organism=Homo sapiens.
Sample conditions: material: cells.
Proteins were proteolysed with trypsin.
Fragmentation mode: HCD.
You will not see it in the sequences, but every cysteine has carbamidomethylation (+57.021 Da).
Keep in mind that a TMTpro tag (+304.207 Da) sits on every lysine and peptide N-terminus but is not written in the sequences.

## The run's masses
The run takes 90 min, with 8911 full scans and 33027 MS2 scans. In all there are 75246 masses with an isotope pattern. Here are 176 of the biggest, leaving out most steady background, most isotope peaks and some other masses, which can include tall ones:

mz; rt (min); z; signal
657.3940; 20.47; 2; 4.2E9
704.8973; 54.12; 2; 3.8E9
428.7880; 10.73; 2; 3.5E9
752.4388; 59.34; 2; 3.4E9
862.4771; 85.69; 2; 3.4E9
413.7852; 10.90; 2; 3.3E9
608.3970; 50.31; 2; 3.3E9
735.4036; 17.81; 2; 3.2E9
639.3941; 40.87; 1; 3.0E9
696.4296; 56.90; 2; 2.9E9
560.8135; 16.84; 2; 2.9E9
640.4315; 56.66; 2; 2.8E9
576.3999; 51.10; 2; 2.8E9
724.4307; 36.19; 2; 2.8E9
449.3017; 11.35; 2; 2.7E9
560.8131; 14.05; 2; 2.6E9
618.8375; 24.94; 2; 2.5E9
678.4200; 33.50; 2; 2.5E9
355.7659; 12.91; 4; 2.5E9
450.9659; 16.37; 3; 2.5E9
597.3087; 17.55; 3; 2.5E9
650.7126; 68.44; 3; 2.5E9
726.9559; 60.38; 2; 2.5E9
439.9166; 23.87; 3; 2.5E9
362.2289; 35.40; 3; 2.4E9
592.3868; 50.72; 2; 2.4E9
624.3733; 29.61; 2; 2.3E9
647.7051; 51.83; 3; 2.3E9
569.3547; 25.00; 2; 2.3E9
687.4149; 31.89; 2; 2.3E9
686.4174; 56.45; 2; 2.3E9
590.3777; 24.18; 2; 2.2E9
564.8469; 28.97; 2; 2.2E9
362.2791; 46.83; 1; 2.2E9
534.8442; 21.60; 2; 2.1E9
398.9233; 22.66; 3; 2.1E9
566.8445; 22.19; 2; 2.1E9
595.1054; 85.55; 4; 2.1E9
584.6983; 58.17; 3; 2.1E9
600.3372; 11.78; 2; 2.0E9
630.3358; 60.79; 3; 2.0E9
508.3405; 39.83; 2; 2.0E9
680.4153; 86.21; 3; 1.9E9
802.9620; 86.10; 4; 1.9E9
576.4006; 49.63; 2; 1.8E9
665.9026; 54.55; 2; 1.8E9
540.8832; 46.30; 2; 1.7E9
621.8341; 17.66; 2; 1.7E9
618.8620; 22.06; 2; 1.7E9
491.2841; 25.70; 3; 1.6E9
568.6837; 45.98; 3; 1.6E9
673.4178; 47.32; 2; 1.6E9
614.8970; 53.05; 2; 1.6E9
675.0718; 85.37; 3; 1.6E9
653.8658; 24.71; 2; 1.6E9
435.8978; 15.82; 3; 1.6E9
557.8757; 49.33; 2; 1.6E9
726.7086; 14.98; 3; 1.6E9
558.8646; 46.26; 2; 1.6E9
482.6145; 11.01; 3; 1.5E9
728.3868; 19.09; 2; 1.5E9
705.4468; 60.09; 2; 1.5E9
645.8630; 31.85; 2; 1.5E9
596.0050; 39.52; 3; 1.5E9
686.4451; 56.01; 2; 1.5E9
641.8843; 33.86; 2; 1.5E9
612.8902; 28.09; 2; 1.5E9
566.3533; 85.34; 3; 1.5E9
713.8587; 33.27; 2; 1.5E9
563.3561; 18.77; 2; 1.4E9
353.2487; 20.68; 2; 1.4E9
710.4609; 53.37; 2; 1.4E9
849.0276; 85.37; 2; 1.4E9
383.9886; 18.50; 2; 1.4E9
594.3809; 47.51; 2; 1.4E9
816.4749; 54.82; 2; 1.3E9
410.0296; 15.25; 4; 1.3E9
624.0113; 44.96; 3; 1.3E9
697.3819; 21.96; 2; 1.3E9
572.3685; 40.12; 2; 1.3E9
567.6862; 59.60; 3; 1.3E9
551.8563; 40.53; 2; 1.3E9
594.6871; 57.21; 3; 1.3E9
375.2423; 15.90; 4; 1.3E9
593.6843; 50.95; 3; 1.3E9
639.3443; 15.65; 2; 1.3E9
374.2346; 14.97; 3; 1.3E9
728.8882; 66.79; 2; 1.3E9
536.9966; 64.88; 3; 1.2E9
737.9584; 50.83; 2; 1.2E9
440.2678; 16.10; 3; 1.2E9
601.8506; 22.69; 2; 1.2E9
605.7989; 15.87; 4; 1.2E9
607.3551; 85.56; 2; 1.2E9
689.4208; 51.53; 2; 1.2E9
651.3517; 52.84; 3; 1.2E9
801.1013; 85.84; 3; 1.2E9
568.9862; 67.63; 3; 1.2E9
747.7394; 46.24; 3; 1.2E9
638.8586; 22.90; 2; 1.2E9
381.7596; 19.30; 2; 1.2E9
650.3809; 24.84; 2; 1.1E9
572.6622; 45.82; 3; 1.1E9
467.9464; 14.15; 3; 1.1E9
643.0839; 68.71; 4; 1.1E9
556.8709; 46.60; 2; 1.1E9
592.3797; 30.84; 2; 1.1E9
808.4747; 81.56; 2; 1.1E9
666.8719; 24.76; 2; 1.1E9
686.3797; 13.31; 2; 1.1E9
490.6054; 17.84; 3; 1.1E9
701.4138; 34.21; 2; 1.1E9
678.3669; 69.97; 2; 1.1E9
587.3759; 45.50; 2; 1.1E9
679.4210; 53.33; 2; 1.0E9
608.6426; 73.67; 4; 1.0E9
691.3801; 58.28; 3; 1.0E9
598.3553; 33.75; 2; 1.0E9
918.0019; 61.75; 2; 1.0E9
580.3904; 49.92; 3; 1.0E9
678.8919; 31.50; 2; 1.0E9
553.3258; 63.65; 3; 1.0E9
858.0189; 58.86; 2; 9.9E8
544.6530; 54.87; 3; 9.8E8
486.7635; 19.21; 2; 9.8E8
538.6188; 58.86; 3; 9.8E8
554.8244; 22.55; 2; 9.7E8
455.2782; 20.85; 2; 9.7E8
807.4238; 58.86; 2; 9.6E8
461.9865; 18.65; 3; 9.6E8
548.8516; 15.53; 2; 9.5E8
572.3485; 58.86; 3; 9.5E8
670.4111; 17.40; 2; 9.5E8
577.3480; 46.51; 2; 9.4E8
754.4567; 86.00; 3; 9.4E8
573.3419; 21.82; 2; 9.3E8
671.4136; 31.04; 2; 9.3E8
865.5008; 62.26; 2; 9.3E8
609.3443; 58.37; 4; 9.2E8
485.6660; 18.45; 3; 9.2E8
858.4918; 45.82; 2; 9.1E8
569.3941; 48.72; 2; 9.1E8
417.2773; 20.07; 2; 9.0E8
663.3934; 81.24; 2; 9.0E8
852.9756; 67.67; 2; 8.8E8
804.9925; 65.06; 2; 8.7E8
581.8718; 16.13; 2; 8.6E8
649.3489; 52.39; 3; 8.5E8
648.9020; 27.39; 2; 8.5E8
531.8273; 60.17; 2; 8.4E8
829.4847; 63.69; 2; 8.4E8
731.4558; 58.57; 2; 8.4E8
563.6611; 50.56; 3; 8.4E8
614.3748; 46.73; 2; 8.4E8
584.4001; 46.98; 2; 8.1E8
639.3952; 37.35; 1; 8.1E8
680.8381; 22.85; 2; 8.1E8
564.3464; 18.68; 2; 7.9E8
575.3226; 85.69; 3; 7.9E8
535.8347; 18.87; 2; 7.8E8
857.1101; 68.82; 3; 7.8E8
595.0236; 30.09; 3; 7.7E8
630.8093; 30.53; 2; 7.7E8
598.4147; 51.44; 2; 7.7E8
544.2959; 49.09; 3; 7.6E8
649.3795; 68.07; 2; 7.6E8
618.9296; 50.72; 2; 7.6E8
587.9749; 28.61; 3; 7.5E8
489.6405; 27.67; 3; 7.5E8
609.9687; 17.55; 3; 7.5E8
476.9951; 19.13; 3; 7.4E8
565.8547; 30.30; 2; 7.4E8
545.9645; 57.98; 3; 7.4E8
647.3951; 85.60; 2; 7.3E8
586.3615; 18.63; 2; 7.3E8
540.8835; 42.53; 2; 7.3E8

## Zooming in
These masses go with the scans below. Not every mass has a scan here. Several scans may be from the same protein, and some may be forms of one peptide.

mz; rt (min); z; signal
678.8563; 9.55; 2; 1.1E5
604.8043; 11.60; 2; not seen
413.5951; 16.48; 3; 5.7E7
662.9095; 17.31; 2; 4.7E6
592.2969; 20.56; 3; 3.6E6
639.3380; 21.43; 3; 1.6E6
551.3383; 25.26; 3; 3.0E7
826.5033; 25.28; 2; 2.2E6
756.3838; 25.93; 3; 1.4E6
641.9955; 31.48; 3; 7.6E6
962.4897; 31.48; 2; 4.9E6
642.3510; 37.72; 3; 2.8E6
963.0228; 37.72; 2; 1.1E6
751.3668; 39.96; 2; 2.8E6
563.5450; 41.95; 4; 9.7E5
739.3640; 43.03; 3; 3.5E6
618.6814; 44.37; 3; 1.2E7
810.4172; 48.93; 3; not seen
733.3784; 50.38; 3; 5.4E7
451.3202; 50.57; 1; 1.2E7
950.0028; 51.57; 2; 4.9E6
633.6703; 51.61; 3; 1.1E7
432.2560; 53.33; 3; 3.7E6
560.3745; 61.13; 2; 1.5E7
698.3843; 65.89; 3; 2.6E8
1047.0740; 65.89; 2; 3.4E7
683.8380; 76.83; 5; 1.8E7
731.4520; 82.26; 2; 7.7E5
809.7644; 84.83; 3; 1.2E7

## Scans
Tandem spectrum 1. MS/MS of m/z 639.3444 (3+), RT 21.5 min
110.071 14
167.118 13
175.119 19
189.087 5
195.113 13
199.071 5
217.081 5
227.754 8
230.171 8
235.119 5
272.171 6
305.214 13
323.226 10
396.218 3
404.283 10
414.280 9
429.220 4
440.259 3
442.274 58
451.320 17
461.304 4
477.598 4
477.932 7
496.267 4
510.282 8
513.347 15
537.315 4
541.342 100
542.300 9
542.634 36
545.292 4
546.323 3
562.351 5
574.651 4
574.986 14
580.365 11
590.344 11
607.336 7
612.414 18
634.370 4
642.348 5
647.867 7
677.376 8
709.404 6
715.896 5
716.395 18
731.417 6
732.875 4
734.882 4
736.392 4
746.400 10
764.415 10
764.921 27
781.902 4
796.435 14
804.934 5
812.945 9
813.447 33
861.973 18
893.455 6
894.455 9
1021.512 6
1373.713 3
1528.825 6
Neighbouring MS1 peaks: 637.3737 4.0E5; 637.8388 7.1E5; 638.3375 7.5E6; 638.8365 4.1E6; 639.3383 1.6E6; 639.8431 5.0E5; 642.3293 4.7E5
Interpretation: VGESSEQVSEEK [0.99]
From: Zinc finger E-box-binding homeobox 1 (ZEB1, P37275)
Explained peaks: 305.214 cleaved tag, 404.283 b1, 451.320 y1, 461.304 b2, 562.351 a3, 580.365 y2, 590.344 b3, 677.376 b4, 709.404 y3, 746.400 b5-H2O, 764.415 b5, 796.435 y4, 893.455 b6, 1021.512 b7

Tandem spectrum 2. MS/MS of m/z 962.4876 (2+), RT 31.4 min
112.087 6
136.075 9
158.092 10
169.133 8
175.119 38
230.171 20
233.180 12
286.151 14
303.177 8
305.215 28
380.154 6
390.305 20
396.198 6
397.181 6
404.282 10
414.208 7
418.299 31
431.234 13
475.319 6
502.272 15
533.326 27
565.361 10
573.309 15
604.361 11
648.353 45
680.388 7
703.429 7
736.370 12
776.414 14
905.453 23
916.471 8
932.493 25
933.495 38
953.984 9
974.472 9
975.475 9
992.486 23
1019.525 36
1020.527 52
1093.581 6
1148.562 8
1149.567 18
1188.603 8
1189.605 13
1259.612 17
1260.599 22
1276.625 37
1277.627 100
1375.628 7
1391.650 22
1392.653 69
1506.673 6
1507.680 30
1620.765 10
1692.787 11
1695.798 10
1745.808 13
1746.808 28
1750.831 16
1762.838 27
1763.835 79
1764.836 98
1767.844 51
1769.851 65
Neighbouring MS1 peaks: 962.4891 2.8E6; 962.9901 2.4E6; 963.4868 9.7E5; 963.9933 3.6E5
Interpretation: LDDQESPVYAAQQR [0.99]
From: Paired amphipathic helix protein Sin3a (SIN3A, Q96ST3)
Explained peaks: 112.087 Imm-R-NH3, 136.075 Imm-Y, 158.092 y1-NH3, 175.119 y1, 286.151 y2-NH3, 303.177 y2, 305.215 cleaved tag, 390.305 a1, 414.208 y3-NH3, 418.299 b1, 431.234 y3, 502.272 y4, 533.326 b2, 573.309 y5, 648.353 b3, 736.370 y6, 776.414 b4, 905.453 b5, 932.493 y8, 953.984 parent-NH3 2+, 974.472 b6-H2O, 975.475 b6-H2O 13C, 992.486 b6, 1019.525 y9, 1148.562 y10, 1188.603 b8, 1259.612 y11-NH3, 1276.625 y11, 1391.650 y12, 1506.673 y13

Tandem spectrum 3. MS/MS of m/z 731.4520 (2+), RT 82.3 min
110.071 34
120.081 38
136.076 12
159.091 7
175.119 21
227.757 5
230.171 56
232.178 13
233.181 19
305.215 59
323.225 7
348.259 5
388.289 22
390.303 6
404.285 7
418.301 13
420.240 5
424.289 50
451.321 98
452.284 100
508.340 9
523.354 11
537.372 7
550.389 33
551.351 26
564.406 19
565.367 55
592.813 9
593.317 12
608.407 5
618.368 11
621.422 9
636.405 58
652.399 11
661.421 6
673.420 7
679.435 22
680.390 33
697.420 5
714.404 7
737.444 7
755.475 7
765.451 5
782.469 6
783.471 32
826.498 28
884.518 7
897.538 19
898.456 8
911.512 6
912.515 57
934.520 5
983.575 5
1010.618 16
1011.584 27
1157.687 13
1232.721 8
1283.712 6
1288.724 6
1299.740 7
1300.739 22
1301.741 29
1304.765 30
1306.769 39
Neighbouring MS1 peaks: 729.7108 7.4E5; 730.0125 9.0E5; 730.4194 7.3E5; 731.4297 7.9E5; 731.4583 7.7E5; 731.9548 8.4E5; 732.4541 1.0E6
Interpretation: FLAFEVK [0.99]
From: RWD domain-containing protein 3 (RWDD3, Q9Y3V2)
Explained peaks: 120.081 Imm-F, 305.215 cleaved tag, 424.289 a1, 451.321 y1, 452.284 b1, 537.372 a2, 550.389 y2, 565.367 b2, 608.407 a3, 636.405 b3, 661.421 y3-H2O, 679.435 y3, 755.475 a4, 783.471 b4, 826.498 y4, 884.518 a5, 897.538 y5, 912.515 b5, 1010.618 y6, 1011.584 b6

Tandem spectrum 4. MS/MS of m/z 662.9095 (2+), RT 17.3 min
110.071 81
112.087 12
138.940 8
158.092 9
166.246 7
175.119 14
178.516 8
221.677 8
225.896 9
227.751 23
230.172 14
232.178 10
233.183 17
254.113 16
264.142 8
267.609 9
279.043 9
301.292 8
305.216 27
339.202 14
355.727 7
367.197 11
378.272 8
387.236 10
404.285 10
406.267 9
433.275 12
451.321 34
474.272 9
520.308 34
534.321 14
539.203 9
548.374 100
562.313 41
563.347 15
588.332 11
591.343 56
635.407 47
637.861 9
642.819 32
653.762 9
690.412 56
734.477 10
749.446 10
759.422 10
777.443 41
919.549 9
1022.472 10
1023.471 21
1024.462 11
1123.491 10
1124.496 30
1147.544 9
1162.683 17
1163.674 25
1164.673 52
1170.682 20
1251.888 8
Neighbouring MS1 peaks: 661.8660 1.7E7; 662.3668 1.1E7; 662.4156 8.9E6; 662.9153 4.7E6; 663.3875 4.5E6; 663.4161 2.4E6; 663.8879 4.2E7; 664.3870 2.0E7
Interpretation: TNAVSPK [0.90]
From: Dynamin-binding protein (DNMBP, Q6XZF7)
Explained peaks: 305.216 cleaved tag, 378.272 a1, 406.267 b1, 451.321 y1, 520.308 b2, 548.374 y2, 563.347 a3, 591.343 b3, 635.407 y3, 690.412 b4, 734.477 y4, 749.446 a5, 777.443 b5, 919.549 y6

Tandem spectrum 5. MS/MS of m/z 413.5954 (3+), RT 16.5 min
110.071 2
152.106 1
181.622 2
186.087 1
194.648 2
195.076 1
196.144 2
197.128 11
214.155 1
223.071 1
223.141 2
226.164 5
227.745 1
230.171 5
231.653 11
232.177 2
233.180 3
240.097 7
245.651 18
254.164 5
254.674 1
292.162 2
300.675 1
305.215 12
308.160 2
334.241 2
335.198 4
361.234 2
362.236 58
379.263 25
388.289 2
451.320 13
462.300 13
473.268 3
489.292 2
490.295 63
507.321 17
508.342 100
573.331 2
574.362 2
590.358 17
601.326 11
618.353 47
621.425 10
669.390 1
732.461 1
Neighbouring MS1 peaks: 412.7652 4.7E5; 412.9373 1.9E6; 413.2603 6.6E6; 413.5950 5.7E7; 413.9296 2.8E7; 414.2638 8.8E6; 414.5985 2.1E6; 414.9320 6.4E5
Interpretation: QAGGIGK [0.50]; else QGAGIGK [0.10]
These differ by one swap of neighbours.
From: WASH complex subunit 1 (WASHC1, A8K0Z3) (or a close relative), if the peptide is right
Explained peaks for the first candidate: 186.087 AGG internal, 226.164 y1 2+, 254.674 y2 2+, 305.215 cleaved tag, 451.320 y1, 508.342 y2, 590.358 a4, 601.326 b4-NH3, 618.353 b4, 621.425 y3

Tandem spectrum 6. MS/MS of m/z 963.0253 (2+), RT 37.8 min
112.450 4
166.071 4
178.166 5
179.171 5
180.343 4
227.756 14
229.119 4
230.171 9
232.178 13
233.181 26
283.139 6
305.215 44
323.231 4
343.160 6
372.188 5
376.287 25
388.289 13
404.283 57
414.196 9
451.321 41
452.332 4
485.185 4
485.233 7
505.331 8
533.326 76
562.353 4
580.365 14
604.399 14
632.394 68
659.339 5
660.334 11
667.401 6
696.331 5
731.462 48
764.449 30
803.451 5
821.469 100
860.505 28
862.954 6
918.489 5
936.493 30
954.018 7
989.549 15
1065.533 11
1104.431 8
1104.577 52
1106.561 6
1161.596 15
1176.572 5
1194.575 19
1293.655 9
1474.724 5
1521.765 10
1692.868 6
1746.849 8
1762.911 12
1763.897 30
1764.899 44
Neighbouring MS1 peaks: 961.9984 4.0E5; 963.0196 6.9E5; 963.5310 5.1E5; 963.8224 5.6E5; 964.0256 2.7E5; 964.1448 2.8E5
Interpretation: VEVVEEDGPSEK [0.99]
From: Zinc finger protein 185 (ZNF185, O15231)
Explained peaks: 229.119 EV internal, 305.215 cleaved tag, 376.287 a1, 404.283 b1, 451.321 y1, 505.331 a2, 533.326 b2, 562.353 y2-H2O, 580.365 y2, 604.399 a3, 632.394 b3, 667.401 y3, 731.462 b4, 764.449 y4, 821.469 y5, 860.505 b5, 918.489 y6-H2O, 936.493 y6, 954.018 parent-H2O 2+, 989.549 b6, 1065.533 y7, 1104.577 b7, 1161.596 b8, 1176.572 y8-H2O, 1194.575 y8, 1293.655 y9, 1474.724 b11, 1521.765 y11

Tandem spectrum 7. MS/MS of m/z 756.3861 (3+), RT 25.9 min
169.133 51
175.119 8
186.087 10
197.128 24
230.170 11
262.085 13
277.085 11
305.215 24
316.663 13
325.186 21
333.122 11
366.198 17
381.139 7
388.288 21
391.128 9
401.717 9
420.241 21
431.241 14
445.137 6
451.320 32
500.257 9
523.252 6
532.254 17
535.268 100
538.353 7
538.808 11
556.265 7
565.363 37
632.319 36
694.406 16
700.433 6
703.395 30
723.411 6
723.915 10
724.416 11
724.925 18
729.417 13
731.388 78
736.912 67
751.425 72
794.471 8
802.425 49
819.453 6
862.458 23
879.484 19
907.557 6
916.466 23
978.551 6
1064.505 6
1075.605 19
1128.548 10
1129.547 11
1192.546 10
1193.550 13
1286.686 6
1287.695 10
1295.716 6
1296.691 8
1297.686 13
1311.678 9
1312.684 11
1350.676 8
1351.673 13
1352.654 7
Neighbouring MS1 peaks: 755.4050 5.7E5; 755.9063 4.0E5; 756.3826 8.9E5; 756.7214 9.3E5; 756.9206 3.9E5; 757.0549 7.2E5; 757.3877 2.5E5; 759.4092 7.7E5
Interpretation: DDPVANM(ox)EPVQGENK [0.99]
From: Dynein axonemal assembly factor 10 (DNAAF10, Q96MX6)
Explained peaks: 169.133 PV-CO internal, 186.087 AN internal, 197.128 PV internal, 262.085 NM(ox) internal, 277.085 M(ox)E internal, 305.215 cleaved tag, 325.186 PVQ internal, 333.122 ANM(ox) internal, 391.128 NM(ox)E internal, 420.241 b1, 431.241 y5-H2O 2+, 451.320 y1, 535.268 b2, 565.363 y2, 632.319 b3, 694.406 y3, 703.395 a4, 731.388 b4, 751.425 y4, 802.425 b5, 862.458 y5-NH3, 879.484 y5, 916.466 b6, 978.551 y6, 1075.605 y7, 1128.548 b8-CH4SO, 1129.547 b8-CH4SO 13C, 1192.546 b8, 1193.550 b8 13C, 1351.673 y9

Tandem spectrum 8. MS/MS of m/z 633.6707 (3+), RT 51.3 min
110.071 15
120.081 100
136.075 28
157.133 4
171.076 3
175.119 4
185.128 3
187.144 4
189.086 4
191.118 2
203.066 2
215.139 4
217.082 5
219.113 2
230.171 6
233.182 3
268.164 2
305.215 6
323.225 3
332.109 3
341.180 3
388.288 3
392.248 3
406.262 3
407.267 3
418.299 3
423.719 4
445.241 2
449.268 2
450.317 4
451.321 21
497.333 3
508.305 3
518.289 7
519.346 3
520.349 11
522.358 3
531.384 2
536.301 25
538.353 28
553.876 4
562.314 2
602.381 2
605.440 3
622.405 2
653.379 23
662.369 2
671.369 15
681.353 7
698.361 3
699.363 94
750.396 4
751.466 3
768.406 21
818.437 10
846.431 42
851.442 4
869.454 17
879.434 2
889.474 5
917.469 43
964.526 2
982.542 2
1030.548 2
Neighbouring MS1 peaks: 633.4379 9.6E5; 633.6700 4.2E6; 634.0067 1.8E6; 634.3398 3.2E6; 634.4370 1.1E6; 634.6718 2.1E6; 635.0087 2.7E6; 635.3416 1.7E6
Interpretation: SGSYFALTDDSK [0.99]
From: tRNA (guanine-N(7)-)-methyltransferase non-catalytic subunit WDR4 (WDR4, P57081)
Explained peaks: 120.081 Imm-F, 136.075 Imm-Y, 157.133 AL-CO internal, 185.128 AL internal, 187.144 LT-CO internal, 189.086 TD-CO internal, 191.118 FA-CO internal, 203.066 DS internal, 215.139 LT internal, 217.082 TD internal, 219.113 FA internal, 305.215 cleaved tag, 332.109 TDD internal, 392.248 b1, 449.268 b2, 451.321 y1, 508.305 a3, 518.289 b3-H2O, 536.301 b3, 538.353 y2, 653.379 y3, 671.369 a4, 681.353 b4-H2O, 699.363 b4, 750.396 y4-H2O, 768.406 y4, 818.437 a5, 846.431 b5, 851.442 y5-H2O, 869.454 y5, 889.474 a6, 917.469 b6, 964.526 y6-H2O, 982.542 y6, 1030.548 b7

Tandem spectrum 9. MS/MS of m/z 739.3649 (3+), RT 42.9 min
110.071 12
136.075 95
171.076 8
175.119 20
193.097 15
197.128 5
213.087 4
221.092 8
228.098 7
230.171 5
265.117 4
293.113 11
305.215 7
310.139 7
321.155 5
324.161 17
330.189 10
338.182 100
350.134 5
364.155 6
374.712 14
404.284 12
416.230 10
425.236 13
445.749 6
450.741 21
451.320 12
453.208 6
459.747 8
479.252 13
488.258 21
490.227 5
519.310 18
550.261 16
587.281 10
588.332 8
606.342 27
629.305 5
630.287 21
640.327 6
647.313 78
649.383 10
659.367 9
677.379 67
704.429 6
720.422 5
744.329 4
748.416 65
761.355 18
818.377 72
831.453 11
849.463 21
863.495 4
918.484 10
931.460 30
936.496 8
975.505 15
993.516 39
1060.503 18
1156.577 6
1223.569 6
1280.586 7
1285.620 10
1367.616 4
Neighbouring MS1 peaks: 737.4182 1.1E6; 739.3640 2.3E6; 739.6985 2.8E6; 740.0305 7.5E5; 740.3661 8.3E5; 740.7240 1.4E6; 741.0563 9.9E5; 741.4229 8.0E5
Interpretation: VDSAATSGYEIGNPPDYR [0.99]
From: Low molecular weight phosphotyrosine protein phosphatase (ACP1, P24666)
Explained peaks: 136.075 Imm-Y, 175.119 y1, 193.097 GY-CO internal, 213.087 PD internal, 221.092 GY internal, 265.117 YE-CO internal, 293.113 YE internal, 305.215 cleaved tag, 310.139 PPD internal, 321.155 y2-NH3, 324.161 y5 2+, 338.182 y2, 350.134 GYE internal, 404.284 b1, 453.208 y3, 519.310 b2, 550.261 y4, 588.332 b3-H2O, 606.342 b3, 629.305 y5-H2O, 630.287 y5-NH3, 647.313 y5, 649.383 a4, 659.367 b4-H2O, 677.379 b4, 720.422 a5, 744.329 y6-NH3, 748.416 b5, 761.355 y6, 818.377 y7, 831.453 b6-H2O, 849.463 b6, 918.484 b7-H2O, 931.460 y8, 936.496 b7, 975.505 b8-H2O, 993.516 b8, 1060.503 y9, 1156.577 b9, 1223.569 y10, 1280.586 y11, 1285.620 b10, 1367.616 y12

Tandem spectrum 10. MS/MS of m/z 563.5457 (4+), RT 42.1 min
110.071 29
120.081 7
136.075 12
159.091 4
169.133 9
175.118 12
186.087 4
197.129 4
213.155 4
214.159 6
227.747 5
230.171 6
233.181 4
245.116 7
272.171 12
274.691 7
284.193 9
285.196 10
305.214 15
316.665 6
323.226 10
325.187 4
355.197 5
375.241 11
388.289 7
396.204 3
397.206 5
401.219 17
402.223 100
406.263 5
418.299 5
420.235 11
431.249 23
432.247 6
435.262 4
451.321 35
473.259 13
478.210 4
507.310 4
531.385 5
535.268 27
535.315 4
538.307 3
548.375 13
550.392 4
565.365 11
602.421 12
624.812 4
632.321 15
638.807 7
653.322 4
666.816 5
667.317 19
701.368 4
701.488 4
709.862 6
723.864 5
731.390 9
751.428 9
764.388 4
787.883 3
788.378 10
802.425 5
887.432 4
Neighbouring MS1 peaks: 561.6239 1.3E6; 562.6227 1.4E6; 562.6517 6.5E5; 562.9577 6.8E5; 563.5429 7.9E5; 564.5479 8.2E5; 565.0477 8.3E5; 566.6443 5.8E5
Relative to scan 7, this peptide measures about 15.98 Da lighter. Shared peaks include that scan's b2, b3, b4, b5, y1, y2 and y4.
Interpretation: DDPVANMEPVQGENK [0.99]
From: Dynein axonemal assembly factor 10 (DNAAF10, Q96MX6)
Explained peaks: 305.214 cleaved tag, 325.187 PVQ internal, 451.321 y1, 535.268 b2, 538.307 y7 2+, 565.365 y2, 632.321 b3, 731.390 b4, 751.428 y4, 802.425 b5

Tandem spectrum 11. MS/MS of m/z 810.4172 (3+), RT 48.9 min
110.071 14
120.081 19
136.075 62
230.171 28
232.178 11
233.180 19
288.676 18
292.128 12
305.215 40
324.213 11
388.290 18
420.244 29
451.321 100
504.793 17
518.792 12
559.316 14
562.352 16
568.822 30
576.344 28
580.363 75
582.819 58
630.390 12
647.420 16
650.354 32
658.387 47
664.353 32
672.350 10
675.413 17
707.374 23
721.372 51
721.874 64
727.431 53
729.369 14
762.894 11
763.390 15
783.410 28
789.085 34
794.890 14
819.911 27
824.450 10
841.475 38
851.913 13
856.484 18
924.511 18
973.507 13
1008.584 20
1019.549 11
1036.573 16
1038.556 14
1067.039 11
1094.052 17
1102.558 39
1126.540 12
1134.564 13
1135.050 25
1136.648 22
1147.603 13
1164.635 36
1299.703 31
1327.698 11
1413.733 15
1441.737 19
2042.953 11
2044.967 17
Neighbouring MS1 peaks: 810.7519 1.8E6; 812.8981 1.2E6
Interpretation: DRVPTYQYNM(ox)NFEK [0.99]
From: Caspase-7 (CASP7, P55210)
Explained peaks: 120.081 Imm-F, 136.075 Imm-Y, 288.676 b2 2+, 292.128 YQ internal, 305.215 cleaved tag, 420.244 b1, 451.321 y1, 518.792 b6 2+, 559.316 b2-NH3, 562.352 y2-H2O, 576.344 b2, 580.363 y2, 582.819 b7 2+, 647.420 a3, 658.387 b3-NH3, 664.353 b8 2+, 675.413 b3, 721.372 b9 2+, 721.874 b9 2+ 13C, 727.431 y3, 789.085 parent-CH4SO 3+, 794.890 b10 2+, 824.450 y4-NH3, 841.475 y4, 851.913 b11 2+, 856.484 b5-NH3, 924.511 y5-CH4SO, 1008.584 a6, 1019.549 b6-NH3, 1036.573 b6, 1038.556 y6-CH4SO, 1102.558 y6, 1147.603 b7-NH3, 1164.635 b7, 1299.703 a8, 1327.698 b8, 1441.737 b9

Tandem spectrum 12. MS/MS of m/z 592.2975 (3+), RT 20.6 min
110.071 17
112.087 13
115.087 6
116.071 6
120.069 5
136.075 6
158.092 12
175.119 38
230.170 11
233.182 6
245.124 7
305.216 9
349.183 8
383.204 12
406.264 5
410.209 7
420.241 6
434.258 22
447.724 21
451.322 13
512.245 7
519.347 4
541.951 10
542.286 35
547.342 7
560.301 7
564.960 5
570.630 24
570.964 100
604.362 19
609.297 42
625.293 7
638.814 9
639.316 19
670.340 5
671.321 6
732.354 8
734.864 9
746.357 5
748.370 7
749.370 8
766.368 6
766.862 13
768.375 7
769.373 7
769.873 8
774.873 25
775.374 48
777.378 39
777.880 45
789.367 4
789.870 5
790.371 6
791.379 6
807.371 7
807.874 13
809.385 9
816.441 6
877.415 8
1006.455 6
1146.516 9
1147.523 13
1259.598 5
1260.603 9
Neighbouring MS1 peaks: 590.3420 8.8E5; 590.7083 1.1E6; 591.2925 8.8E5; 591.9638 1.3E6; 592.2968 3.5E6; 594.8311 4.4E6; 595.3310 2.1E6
Interpretation: unassigned

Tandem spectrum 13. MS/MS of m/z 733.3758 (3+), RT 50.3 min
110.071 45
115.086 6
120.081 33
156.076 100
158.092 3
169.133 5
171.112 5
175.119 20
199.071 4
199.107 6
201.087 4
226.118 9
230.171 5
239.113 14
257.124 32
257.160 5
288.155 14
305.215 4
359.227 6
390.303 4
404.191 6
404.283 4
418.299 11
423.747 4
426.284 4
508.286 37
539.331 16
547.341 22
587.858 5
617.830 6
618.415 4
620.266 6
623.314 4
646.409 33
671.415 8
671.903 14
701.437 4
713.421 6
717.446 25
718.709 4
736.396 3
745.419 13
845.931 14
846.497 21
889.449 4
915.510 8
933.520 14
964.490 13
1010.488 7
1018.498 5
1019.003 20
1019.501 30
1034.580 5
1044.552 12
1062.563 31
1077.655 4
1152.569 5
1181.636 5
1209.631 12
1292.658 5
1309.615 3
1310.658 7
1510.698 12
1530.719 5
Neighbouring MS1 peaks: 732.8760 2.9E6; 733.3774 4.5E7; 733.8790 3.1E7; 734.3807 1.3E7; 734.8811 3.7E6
Interpretation: VQRPCTSTPMIDSFVR [0.90]
From: Ubiquitin carboxyl-terminal hydrolase 10 (USP10, Q14694)
Explained peaks: 120.081 Imm-F, 158.092 y1-NH3, 175.119 y1, 257.160 y2-NH3, 305.215 cleaved tag, 404.283 b1, 508.286 y4, 617.830 b8 2+, 623.314 y5, 671.415 b3-NH3, 736.396 y6, 845.931 b12 2+, 889.449 b13 2+, 964.490 y8, 1152.569 y10, 1510.698 y13

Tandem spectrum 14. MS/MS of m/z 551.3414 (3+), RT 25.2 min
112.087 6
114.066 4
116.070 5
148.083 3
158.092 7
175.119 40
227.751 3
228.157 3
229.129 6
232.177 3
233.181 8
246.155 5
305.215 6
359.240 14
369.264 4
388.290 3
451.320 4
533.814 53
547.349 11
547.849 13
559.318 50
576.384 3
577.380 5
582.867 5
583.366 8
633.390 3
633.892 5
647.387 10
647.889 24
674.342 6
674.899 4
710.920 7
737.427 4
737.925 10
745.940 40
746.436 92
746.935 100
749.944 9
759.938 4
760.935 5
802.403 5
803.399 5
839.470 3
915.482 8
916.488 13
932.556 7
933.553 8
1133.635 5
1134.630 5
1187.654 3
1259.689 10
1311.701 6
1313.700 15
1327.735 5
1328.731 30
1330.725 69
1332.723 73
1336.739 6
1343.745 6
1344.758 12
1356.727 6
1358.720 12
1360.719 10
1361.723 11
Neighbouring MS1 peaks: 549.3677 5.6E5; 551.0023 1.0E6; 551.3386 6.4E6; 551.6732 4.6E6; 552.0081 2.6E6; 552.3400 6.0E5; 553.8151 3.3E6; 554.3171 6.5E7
Interpretation: KLQDAEIAR [0.90]
From: Protein S100-A6 (S100A6, P06703)
Explained peaks: 112.087 Imm-R-NH3, 158.092 y1-NH3, 175.119 y1, 229.129 y2-NH3, 246.155 y2, 305.215 cleaved tag, 359.240 y3, 369.264 b1 2+, 547.349 b4 2+, 547.849 b4 2+ 13C, 559.318 y5, 582.867 b5 2+, 647.387 b6 2+, 674.342 y6, 802.403 y7, 915.482 y8

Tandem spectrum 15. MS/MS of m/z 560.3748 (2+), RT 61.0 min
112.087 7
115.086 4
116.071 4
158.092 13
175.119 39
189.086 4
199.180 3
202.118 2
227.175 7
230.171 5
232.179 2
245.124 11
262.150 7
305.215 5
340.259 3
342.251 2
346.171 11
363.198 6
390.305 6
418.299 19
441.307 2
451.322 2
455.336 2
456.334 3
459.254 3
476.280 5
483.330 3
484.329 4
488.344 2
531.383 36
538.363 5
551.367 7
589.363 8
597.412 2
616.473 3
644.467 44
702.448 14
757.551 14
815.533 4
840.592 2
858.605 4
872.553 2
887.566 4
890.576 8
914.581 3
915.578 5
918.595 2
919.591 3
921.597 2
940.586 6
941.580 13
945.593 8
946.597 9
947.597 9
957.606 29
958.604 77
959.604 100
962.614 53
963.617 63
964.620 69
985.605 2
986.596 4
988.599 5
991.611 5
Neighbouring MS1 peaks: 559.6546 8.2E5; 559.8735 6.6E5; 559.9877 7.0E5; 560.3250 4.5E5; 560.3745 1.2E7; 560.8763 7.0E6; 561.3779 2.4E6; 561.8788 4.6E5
Interpretation: LLLITSR [0.95]
From: Kelch repeat and BTB domain-containing protein 6 (KBTBD6, Q86V97)
Explained peaks: 112.087 Imm-R-NH3, 158.092 y1-NH3, 175.119 y1, 245.124 y2-NH3, 262.150 y2, 305.215 cleaved tag, 340.259 LLI internal, 346.171 y3-NH3, 363.198 y3, 390.305 a1, 418.299 b1, 441.307 LLIT internal, 459.254 y4-NH3, 476.280 y4, 531.383 b2, 551.367 parent-H2O 2+, 589.363 y5, 616.473 a3, 644.467 b3, 702.448 y6, 757.551 b4, 840.592 b5-H2O, 858.605 b5

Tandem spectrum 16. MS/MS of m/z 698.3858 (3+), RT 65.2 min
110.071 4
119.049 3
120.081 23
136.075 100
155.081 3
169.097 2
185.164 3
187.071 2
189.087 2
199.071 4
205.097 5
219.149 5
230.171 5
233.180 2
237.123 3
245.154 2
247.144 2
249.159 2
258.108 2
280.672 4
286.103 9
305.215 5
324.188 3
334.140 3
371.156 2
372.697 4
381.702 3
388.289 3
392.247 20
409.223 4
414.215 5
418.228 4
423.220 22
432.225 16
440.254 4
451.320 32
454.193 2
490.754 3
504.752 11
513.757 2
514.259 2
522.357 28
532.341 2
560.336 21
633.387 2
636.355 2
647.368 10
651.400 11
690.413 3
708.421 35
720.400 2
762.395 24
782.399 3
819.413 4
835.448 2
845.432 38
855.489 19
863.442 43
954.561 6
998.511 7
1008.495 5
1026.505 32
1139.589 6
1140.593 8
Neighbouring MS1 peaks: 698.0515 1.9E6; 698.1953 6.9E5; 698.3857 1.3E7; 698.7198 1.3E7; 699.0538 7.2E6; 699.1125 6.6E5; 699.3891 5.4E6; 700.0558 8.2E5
Interpretation: SPASDTYIVFGEAK [0.99]
From: Nascent polypeptide-associated complex subunit alpha (NACA, Q13765)
Explained peaks: 120.081 Imm-F, 136.075 Imm-Y, 169.097 PA internal, 187.071 GE internal, 205.097 FG internal, 219.149 VF-CO internal, 247.144 VF internal, 258.108 GEA internal, 305.215 cleaved tag, 334.140 FGE internal, 371.156 PASD internal, 392.247 b1, 451.320 y1, 522.357 y2, 532.341 a3, 560.336 b3, 633.387 y3-H2O, 647.368 b4, 651.400 y3, 690.413 y4-H2O, 708.421 y4, 762.395 b5, 835.448 a6, 845.432 b6-H2O, 855.489 y5, 863.442 b6, 954.561 y6, 998.511 a7, 1008.495 b7-H2O, 1026.505 b7, 1139.589 b8, 1140.593 b8 13C

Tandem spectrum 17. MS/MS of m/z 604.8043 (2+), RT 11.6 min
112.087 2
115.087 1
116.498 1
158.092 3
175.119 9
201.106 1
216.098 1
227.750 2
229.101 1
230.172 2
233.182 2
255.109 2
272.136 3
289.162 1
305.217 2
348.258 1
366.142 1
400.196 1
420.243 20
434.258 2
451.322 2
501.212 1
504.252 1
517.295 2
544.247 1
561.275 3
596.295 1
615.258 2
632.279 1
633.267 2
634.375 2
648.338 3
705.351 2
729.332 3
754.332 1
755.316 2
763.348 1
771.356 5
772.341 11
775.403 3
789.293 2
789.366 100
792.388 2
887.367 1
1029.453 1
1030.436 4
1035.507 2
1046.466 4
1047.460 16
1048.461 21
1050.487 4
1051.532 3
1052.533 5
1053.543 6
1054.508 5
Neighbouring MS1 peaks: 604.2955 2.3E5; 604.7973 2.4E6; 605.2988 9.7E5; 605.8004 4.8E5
Interpretation: DPMGSQNR [0.99]
From: Dynamin-binding protein (DNMBP, Q6XZF7)
Explained peaks: 112.087 Imm-R-NH3, 158.092 y1-NH3, 175.119 y1, 201.106 PM-CO internal, 216.098 SQ internal, 229.101 PM internal, 272.136 y2-NH3, 289.162 y2, 305.217 cleaved tag, 400.196 y3-NH3, 420.243 b1, 501.212 PMGSQ internal, 504.252 y4, 517.295 b2, 544.247 y5-NH3, 561.275 y5, 596.295 parent-NH3 2+, 615.258 PMGSQN internal, 648.338 b3, 705.351 b4, 771.356 y7-H2O, 772.341 y7-NH3, 789.366 y7, 792.388 b5

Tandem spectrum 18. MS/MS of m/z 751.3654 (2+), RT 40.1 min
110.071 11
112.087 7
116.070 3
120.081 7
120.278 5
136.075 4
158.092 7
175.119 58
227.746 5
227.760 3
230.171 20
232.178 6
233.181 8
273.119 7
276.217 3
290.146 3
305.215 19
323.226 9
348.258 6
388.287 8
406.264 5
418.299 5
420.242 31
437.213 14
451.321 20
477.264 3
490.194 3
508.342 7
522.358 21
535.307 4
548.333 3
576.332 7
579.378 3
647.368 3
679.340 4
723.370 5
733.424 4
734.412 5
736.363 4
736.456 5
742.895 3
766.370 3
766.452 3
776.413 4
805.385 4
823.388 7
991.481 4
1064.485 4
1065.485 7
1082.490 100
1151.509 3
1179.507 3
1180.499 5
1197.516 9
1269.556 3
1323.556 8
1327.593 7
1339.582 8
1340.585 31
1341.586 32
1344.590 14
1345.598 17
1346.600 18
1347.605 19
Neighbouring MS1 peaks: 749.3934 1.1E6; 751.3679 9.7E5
Interpretation: N(deam)GVCSLEFDR [0.99]
From: Dynein axonemal assembly factor 10 (DNAAF10, Q96MX6)
Explained peaks: 112.087 Imm-R-NH3, 120.081 Imm-F, 158.092 y1-NH3, 175.119 y1, 273.119 y2-NH3, 290.146 y2, 305.215 cleaved tag, 420.242 b1, 437.213 y3, 477.264 b2, 490.194 CSLE internal, 548.333 a3, 576.332 b3, 679.340 y5, 736.363 b4, 766.370 y6, 805.385 b5-H2O, 823.388 b5, 1064.485 y9-H2O, 1082.490 y9

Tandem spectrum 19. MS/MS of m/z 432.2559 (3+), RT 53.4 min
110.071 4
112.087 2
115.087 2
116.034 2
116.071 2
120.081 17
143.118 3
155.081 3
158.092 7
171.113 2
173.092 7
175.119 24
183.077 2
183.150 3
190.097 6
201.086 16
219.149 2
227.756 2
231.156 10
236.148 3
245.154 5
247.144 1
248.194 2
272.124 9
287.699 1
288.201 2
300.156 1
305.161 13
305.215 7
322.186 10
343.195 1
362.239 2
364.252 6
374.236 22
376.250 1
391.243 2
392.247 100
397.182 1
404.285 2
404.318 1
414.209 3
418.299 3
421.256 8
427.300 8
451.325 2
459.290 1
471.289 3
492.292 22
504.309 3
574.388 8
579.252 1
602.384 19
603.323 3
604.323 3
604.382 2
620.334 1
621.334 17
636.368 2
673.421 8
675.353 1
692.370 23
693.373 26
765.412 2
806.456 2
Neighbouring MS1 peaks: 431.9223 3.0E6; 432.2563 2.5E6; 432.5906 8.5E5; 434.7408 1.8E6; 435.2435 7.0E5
Interpretation: SPIAEAVFR selected as M+1 [0.99]
From: Low molecular weight phosphotyrosine protein phosphatase (ACP1, P24666)
Explained peaks: 112.087 Imm-R-NH3, 120.081 Imm-F, 143.118 AV-CO internal, 158.092 y1-NH3, 171.113 AV internal, 173.092 AE-CO internal, 175.119 y1, 183.077 AE-H2O internal, 201.086 AE internal, 219.149 VF-CO internal, 247.144 VF internal, 272.124 AEA internal, 300.156 EAV internal, 305.161 y2-NH3, 305.215 cleaved tag, 322.186 y2, 364.252 a1, 392.247 b1, 421.256 y3, 471.289 b2-H2O, 492.292 y4, 574.388 a3, 602.384 b3, 603.323 y5-H2O, 604.323 y5-H2O 13C, 621.334 y5, 673.421 b4, 692.370 y6, 693.373 y6 13C

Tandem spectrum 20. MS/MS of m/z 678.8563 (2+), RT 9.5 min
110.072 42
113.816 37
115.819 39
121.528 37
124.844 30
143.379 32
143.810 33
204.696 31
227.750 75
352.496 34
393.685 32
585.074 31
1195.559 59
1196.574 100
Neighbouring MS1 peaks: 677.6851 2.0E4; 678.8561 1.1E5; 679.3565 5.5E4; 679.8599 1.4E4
Interpretation: no reliable match

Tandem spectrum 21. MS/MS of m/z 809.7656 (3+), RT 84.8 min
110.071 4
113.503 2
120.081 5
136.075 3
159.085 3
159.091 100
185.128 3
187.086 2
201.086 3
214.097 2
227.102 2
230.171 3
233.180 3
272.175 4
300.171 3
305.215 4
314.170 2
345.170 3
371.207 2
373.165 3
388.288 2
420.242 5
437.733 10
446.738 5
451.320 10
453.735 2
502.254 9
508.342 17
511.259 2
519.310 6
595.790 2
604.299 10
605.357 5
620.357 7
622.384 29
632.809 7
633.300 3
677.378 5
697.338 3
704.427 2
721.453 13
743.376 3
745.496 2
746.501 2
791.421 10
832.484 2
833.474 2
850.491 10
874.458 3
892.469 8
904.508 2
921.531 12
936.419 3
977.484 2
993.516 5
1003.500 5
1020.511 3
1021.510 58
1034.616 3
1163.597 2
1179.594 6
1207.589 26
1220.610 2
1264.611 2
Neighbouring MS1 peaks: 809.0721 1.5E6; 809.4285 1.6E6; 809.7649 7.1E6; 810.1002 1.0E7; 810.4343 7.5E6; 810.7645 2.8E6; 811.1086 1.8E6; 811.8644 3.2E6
Interpretation: DVTGNTEWWLAEVNGK [0.99]
From: Dynamin-binding protein (DNMBP, Q6XZF7)
Explained peaks: 159.091 Imm-W, 185.128 LA internal, 201.086 AE internal, 272.175 WL-CO internal, 300.171 WL internal, 305.215 cleaved tag, 314.170 LAE internal, 345.170 WW-CO internal, 371.207 WLA internal, 373.165 WW internal, 420.242 b1, 451.320 y1, 508.342 y2, 519.310 b2, 605.357 y3-NH3, 620.357 b3, 622.384 y3, 677.378 b4, 704.427 y4-NH3, 721.453 y4, 791.421 b5, 832.484 y5-H2O, 833.474 y5-NH3, 850.491 y5, 874.458 b6-H2O, 892.469 b6, 904.508 y6-NH3, 921.531 y6, 993.516 a7, 1003.500 b7-H2O, 1021.510 b7, 1034.616 y7, 1179.594 a8, 1207.589 b8

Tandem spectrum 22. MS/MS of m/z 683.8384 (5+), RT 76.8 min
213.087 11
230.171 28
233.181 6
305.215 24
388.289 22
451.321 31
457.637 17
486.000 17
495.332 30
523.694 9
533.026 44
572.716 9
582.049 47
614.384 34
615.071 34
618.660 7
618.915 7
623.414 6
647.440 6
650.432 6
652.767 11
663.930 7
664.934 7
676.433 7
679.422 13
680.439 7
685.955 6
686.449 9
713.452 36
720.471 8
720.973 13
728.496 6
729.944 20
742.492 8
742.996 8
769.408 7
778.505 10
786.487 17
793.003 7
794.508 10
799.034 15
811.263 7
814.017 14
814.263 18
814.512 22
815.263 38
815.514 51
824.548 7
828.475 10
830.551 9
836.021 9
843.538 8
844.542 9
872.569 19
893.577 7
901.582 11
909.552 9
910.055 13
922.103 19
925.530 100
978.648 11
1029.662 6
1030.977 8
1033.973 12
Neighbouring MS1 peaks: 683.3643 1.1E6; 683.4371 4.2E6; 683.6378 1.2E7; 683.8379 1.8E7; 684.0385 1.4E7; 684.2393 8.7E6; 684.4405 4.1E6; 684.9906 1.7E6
Interpretation: KSKNILFVITKPDVYK selected as M+1 [0.99]
From: Nascent polypeptide-associated complex subunit alpha (NACA, Q13765) (or a close relative)
Explained peaks: 213.087 PD internal, 305.215 cleaved tag, 451.321 y1, 457.637 b4 3+, 495.332 b5 3+, 533.026 b6 3+, 582.049 b7 3+, 614.384 y2, 615.071 b8 3+, 647.440 ITK internal, 652.767 b9 3+, 679.422 y6 2+, 685.955 b4 2+, 686.449 b10 3+, 713.452 y3, 729.944 y7 2+, 742.492 b5 2+, 742.996 b5 2+ 13C, 786.487 y8 2+, 799.034 b6 2+, 824.548 b2, 828.475 y4, 830.551 b11 3+, 836.021 y9 2+, 872.569 b7 2+, 909.552 y10 2+, 910.055 y10 2+ 13C, 922.103 b8 2+, 925.530 y5, 978.648 b9 2+

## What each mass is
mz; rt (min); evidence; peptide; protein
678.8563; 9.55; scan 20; unknown; -
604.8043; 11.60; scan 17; DPMGSQNR; DNMBP
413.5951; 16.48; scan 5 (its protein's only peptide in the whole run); QAGGIGK (only a guess); WASHC1 (or a close relative), if the peptide is right (rests on one peptide)
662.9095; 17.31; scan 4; TNAVSPK; DNMBP
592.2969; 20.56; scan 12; unknown; -
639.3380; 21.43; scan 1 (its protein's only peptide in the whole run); VGESSEQVSEEK; ZEB1 (rests on one peptide)
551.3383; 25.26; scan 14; KLQDAEIAR; S100A6
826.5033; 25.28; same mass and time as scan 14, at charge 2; KLQDAEIAR; S100A6
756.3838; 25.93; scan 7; DDPVANM(ox)EPVQGENK; DNAAF10
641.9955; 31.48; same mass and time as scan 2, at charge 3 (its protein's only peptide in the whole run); LDDQESPVYAAQQR; SIN3A (rests on one peptide)
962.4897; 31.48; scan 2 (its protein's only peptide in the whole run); LDDQESPVYAAQQR; SIN3A (rests on one peptide)
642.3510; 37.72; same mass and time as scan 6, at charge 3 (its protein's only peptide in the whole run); VEVVEEDGPSEK; ZNF185 (rests on one peptide)
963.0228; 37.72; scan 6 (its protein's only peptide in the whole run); VEVVEEDGPSEK; ZNF185 (rests on one peptide)
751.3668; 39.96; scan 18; N(deam)GVCSLEFDR; DNAAF10
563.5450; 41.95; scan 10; DDPVANMEPVQGENK; DNAAF10
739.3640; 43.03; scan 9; VDSAATSGYEIGNPPDYR; ACP1
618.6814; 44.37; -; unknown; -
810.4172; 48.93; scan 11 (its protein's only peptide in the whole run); DRVPTYQYNM(ox)NFEK; CASP7 (rests on one peptide)
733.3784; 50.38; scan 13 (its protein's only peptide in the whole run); VQRPCTSTPMIDSFVR; USP10 (rests on one peptide)
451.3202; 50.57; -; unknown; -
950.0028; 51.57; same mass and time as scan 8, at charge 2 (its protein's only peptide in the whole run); SGSYFALTDDSK; WDR4 (rests on one peptide)
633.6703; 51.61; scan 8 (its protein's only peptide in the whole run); SGSYFALTDDSK; WDR4 (rests on one peptide)
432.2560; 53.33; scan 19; SPIAEAVFR selected as M+1; ACP1
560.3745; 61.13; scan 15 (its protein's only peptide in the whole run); LLLITSR; KBTBD6 (rests on one peptide)
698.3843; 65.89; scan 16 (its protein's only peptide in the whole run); SPASDTYIVFGEAK; NACA (rests on one peptide)
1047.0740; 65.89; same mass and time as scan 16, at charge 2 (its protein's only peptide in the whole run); SPASDTYIVFGEAK; NACA (rests on one peptide)
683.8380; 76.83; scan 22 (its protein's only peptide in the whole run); KSKNILFVITKPDVYK selected as M+1; NACA (or a close relative) (rests on one peptide)
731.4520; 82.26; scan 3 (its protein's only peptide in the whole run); FLAFEVK; RWDD3 (rests on one peptide)
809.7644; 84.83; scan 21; DVTGNTEWWLAEVNGK; DNMBP

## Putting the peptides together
- Scans 4, 17 and 21: 3 peptides of Dynamin-binding protein (DNMBP, Q6XZF7). These scans cover residues 655-661, 1319-1326 and 1547-1562 of its 1577 residues.
- Scans 7, 10 and 18: 2 peptides of Dynein axonemal assembly factor 10 (DNAAF10, Q96MX6). These scans cover residues 150-164 and 210-219 of its 357 residues.
- Scans 9 and 19: 2 peptides of Low molecular weight phosphotyrosine protein phosphatase (ACP1, P24666). These scans cover residues 20-28 and 42-59 of its 158 residues.
- Scans 16 and 22: 2 peptides of Nascent polypeptide-associated complex subunit alpha (NACA, Q13765). These scans cover residues 98-127 of its 215 residues. 1 of the peptides could also come from a close relative.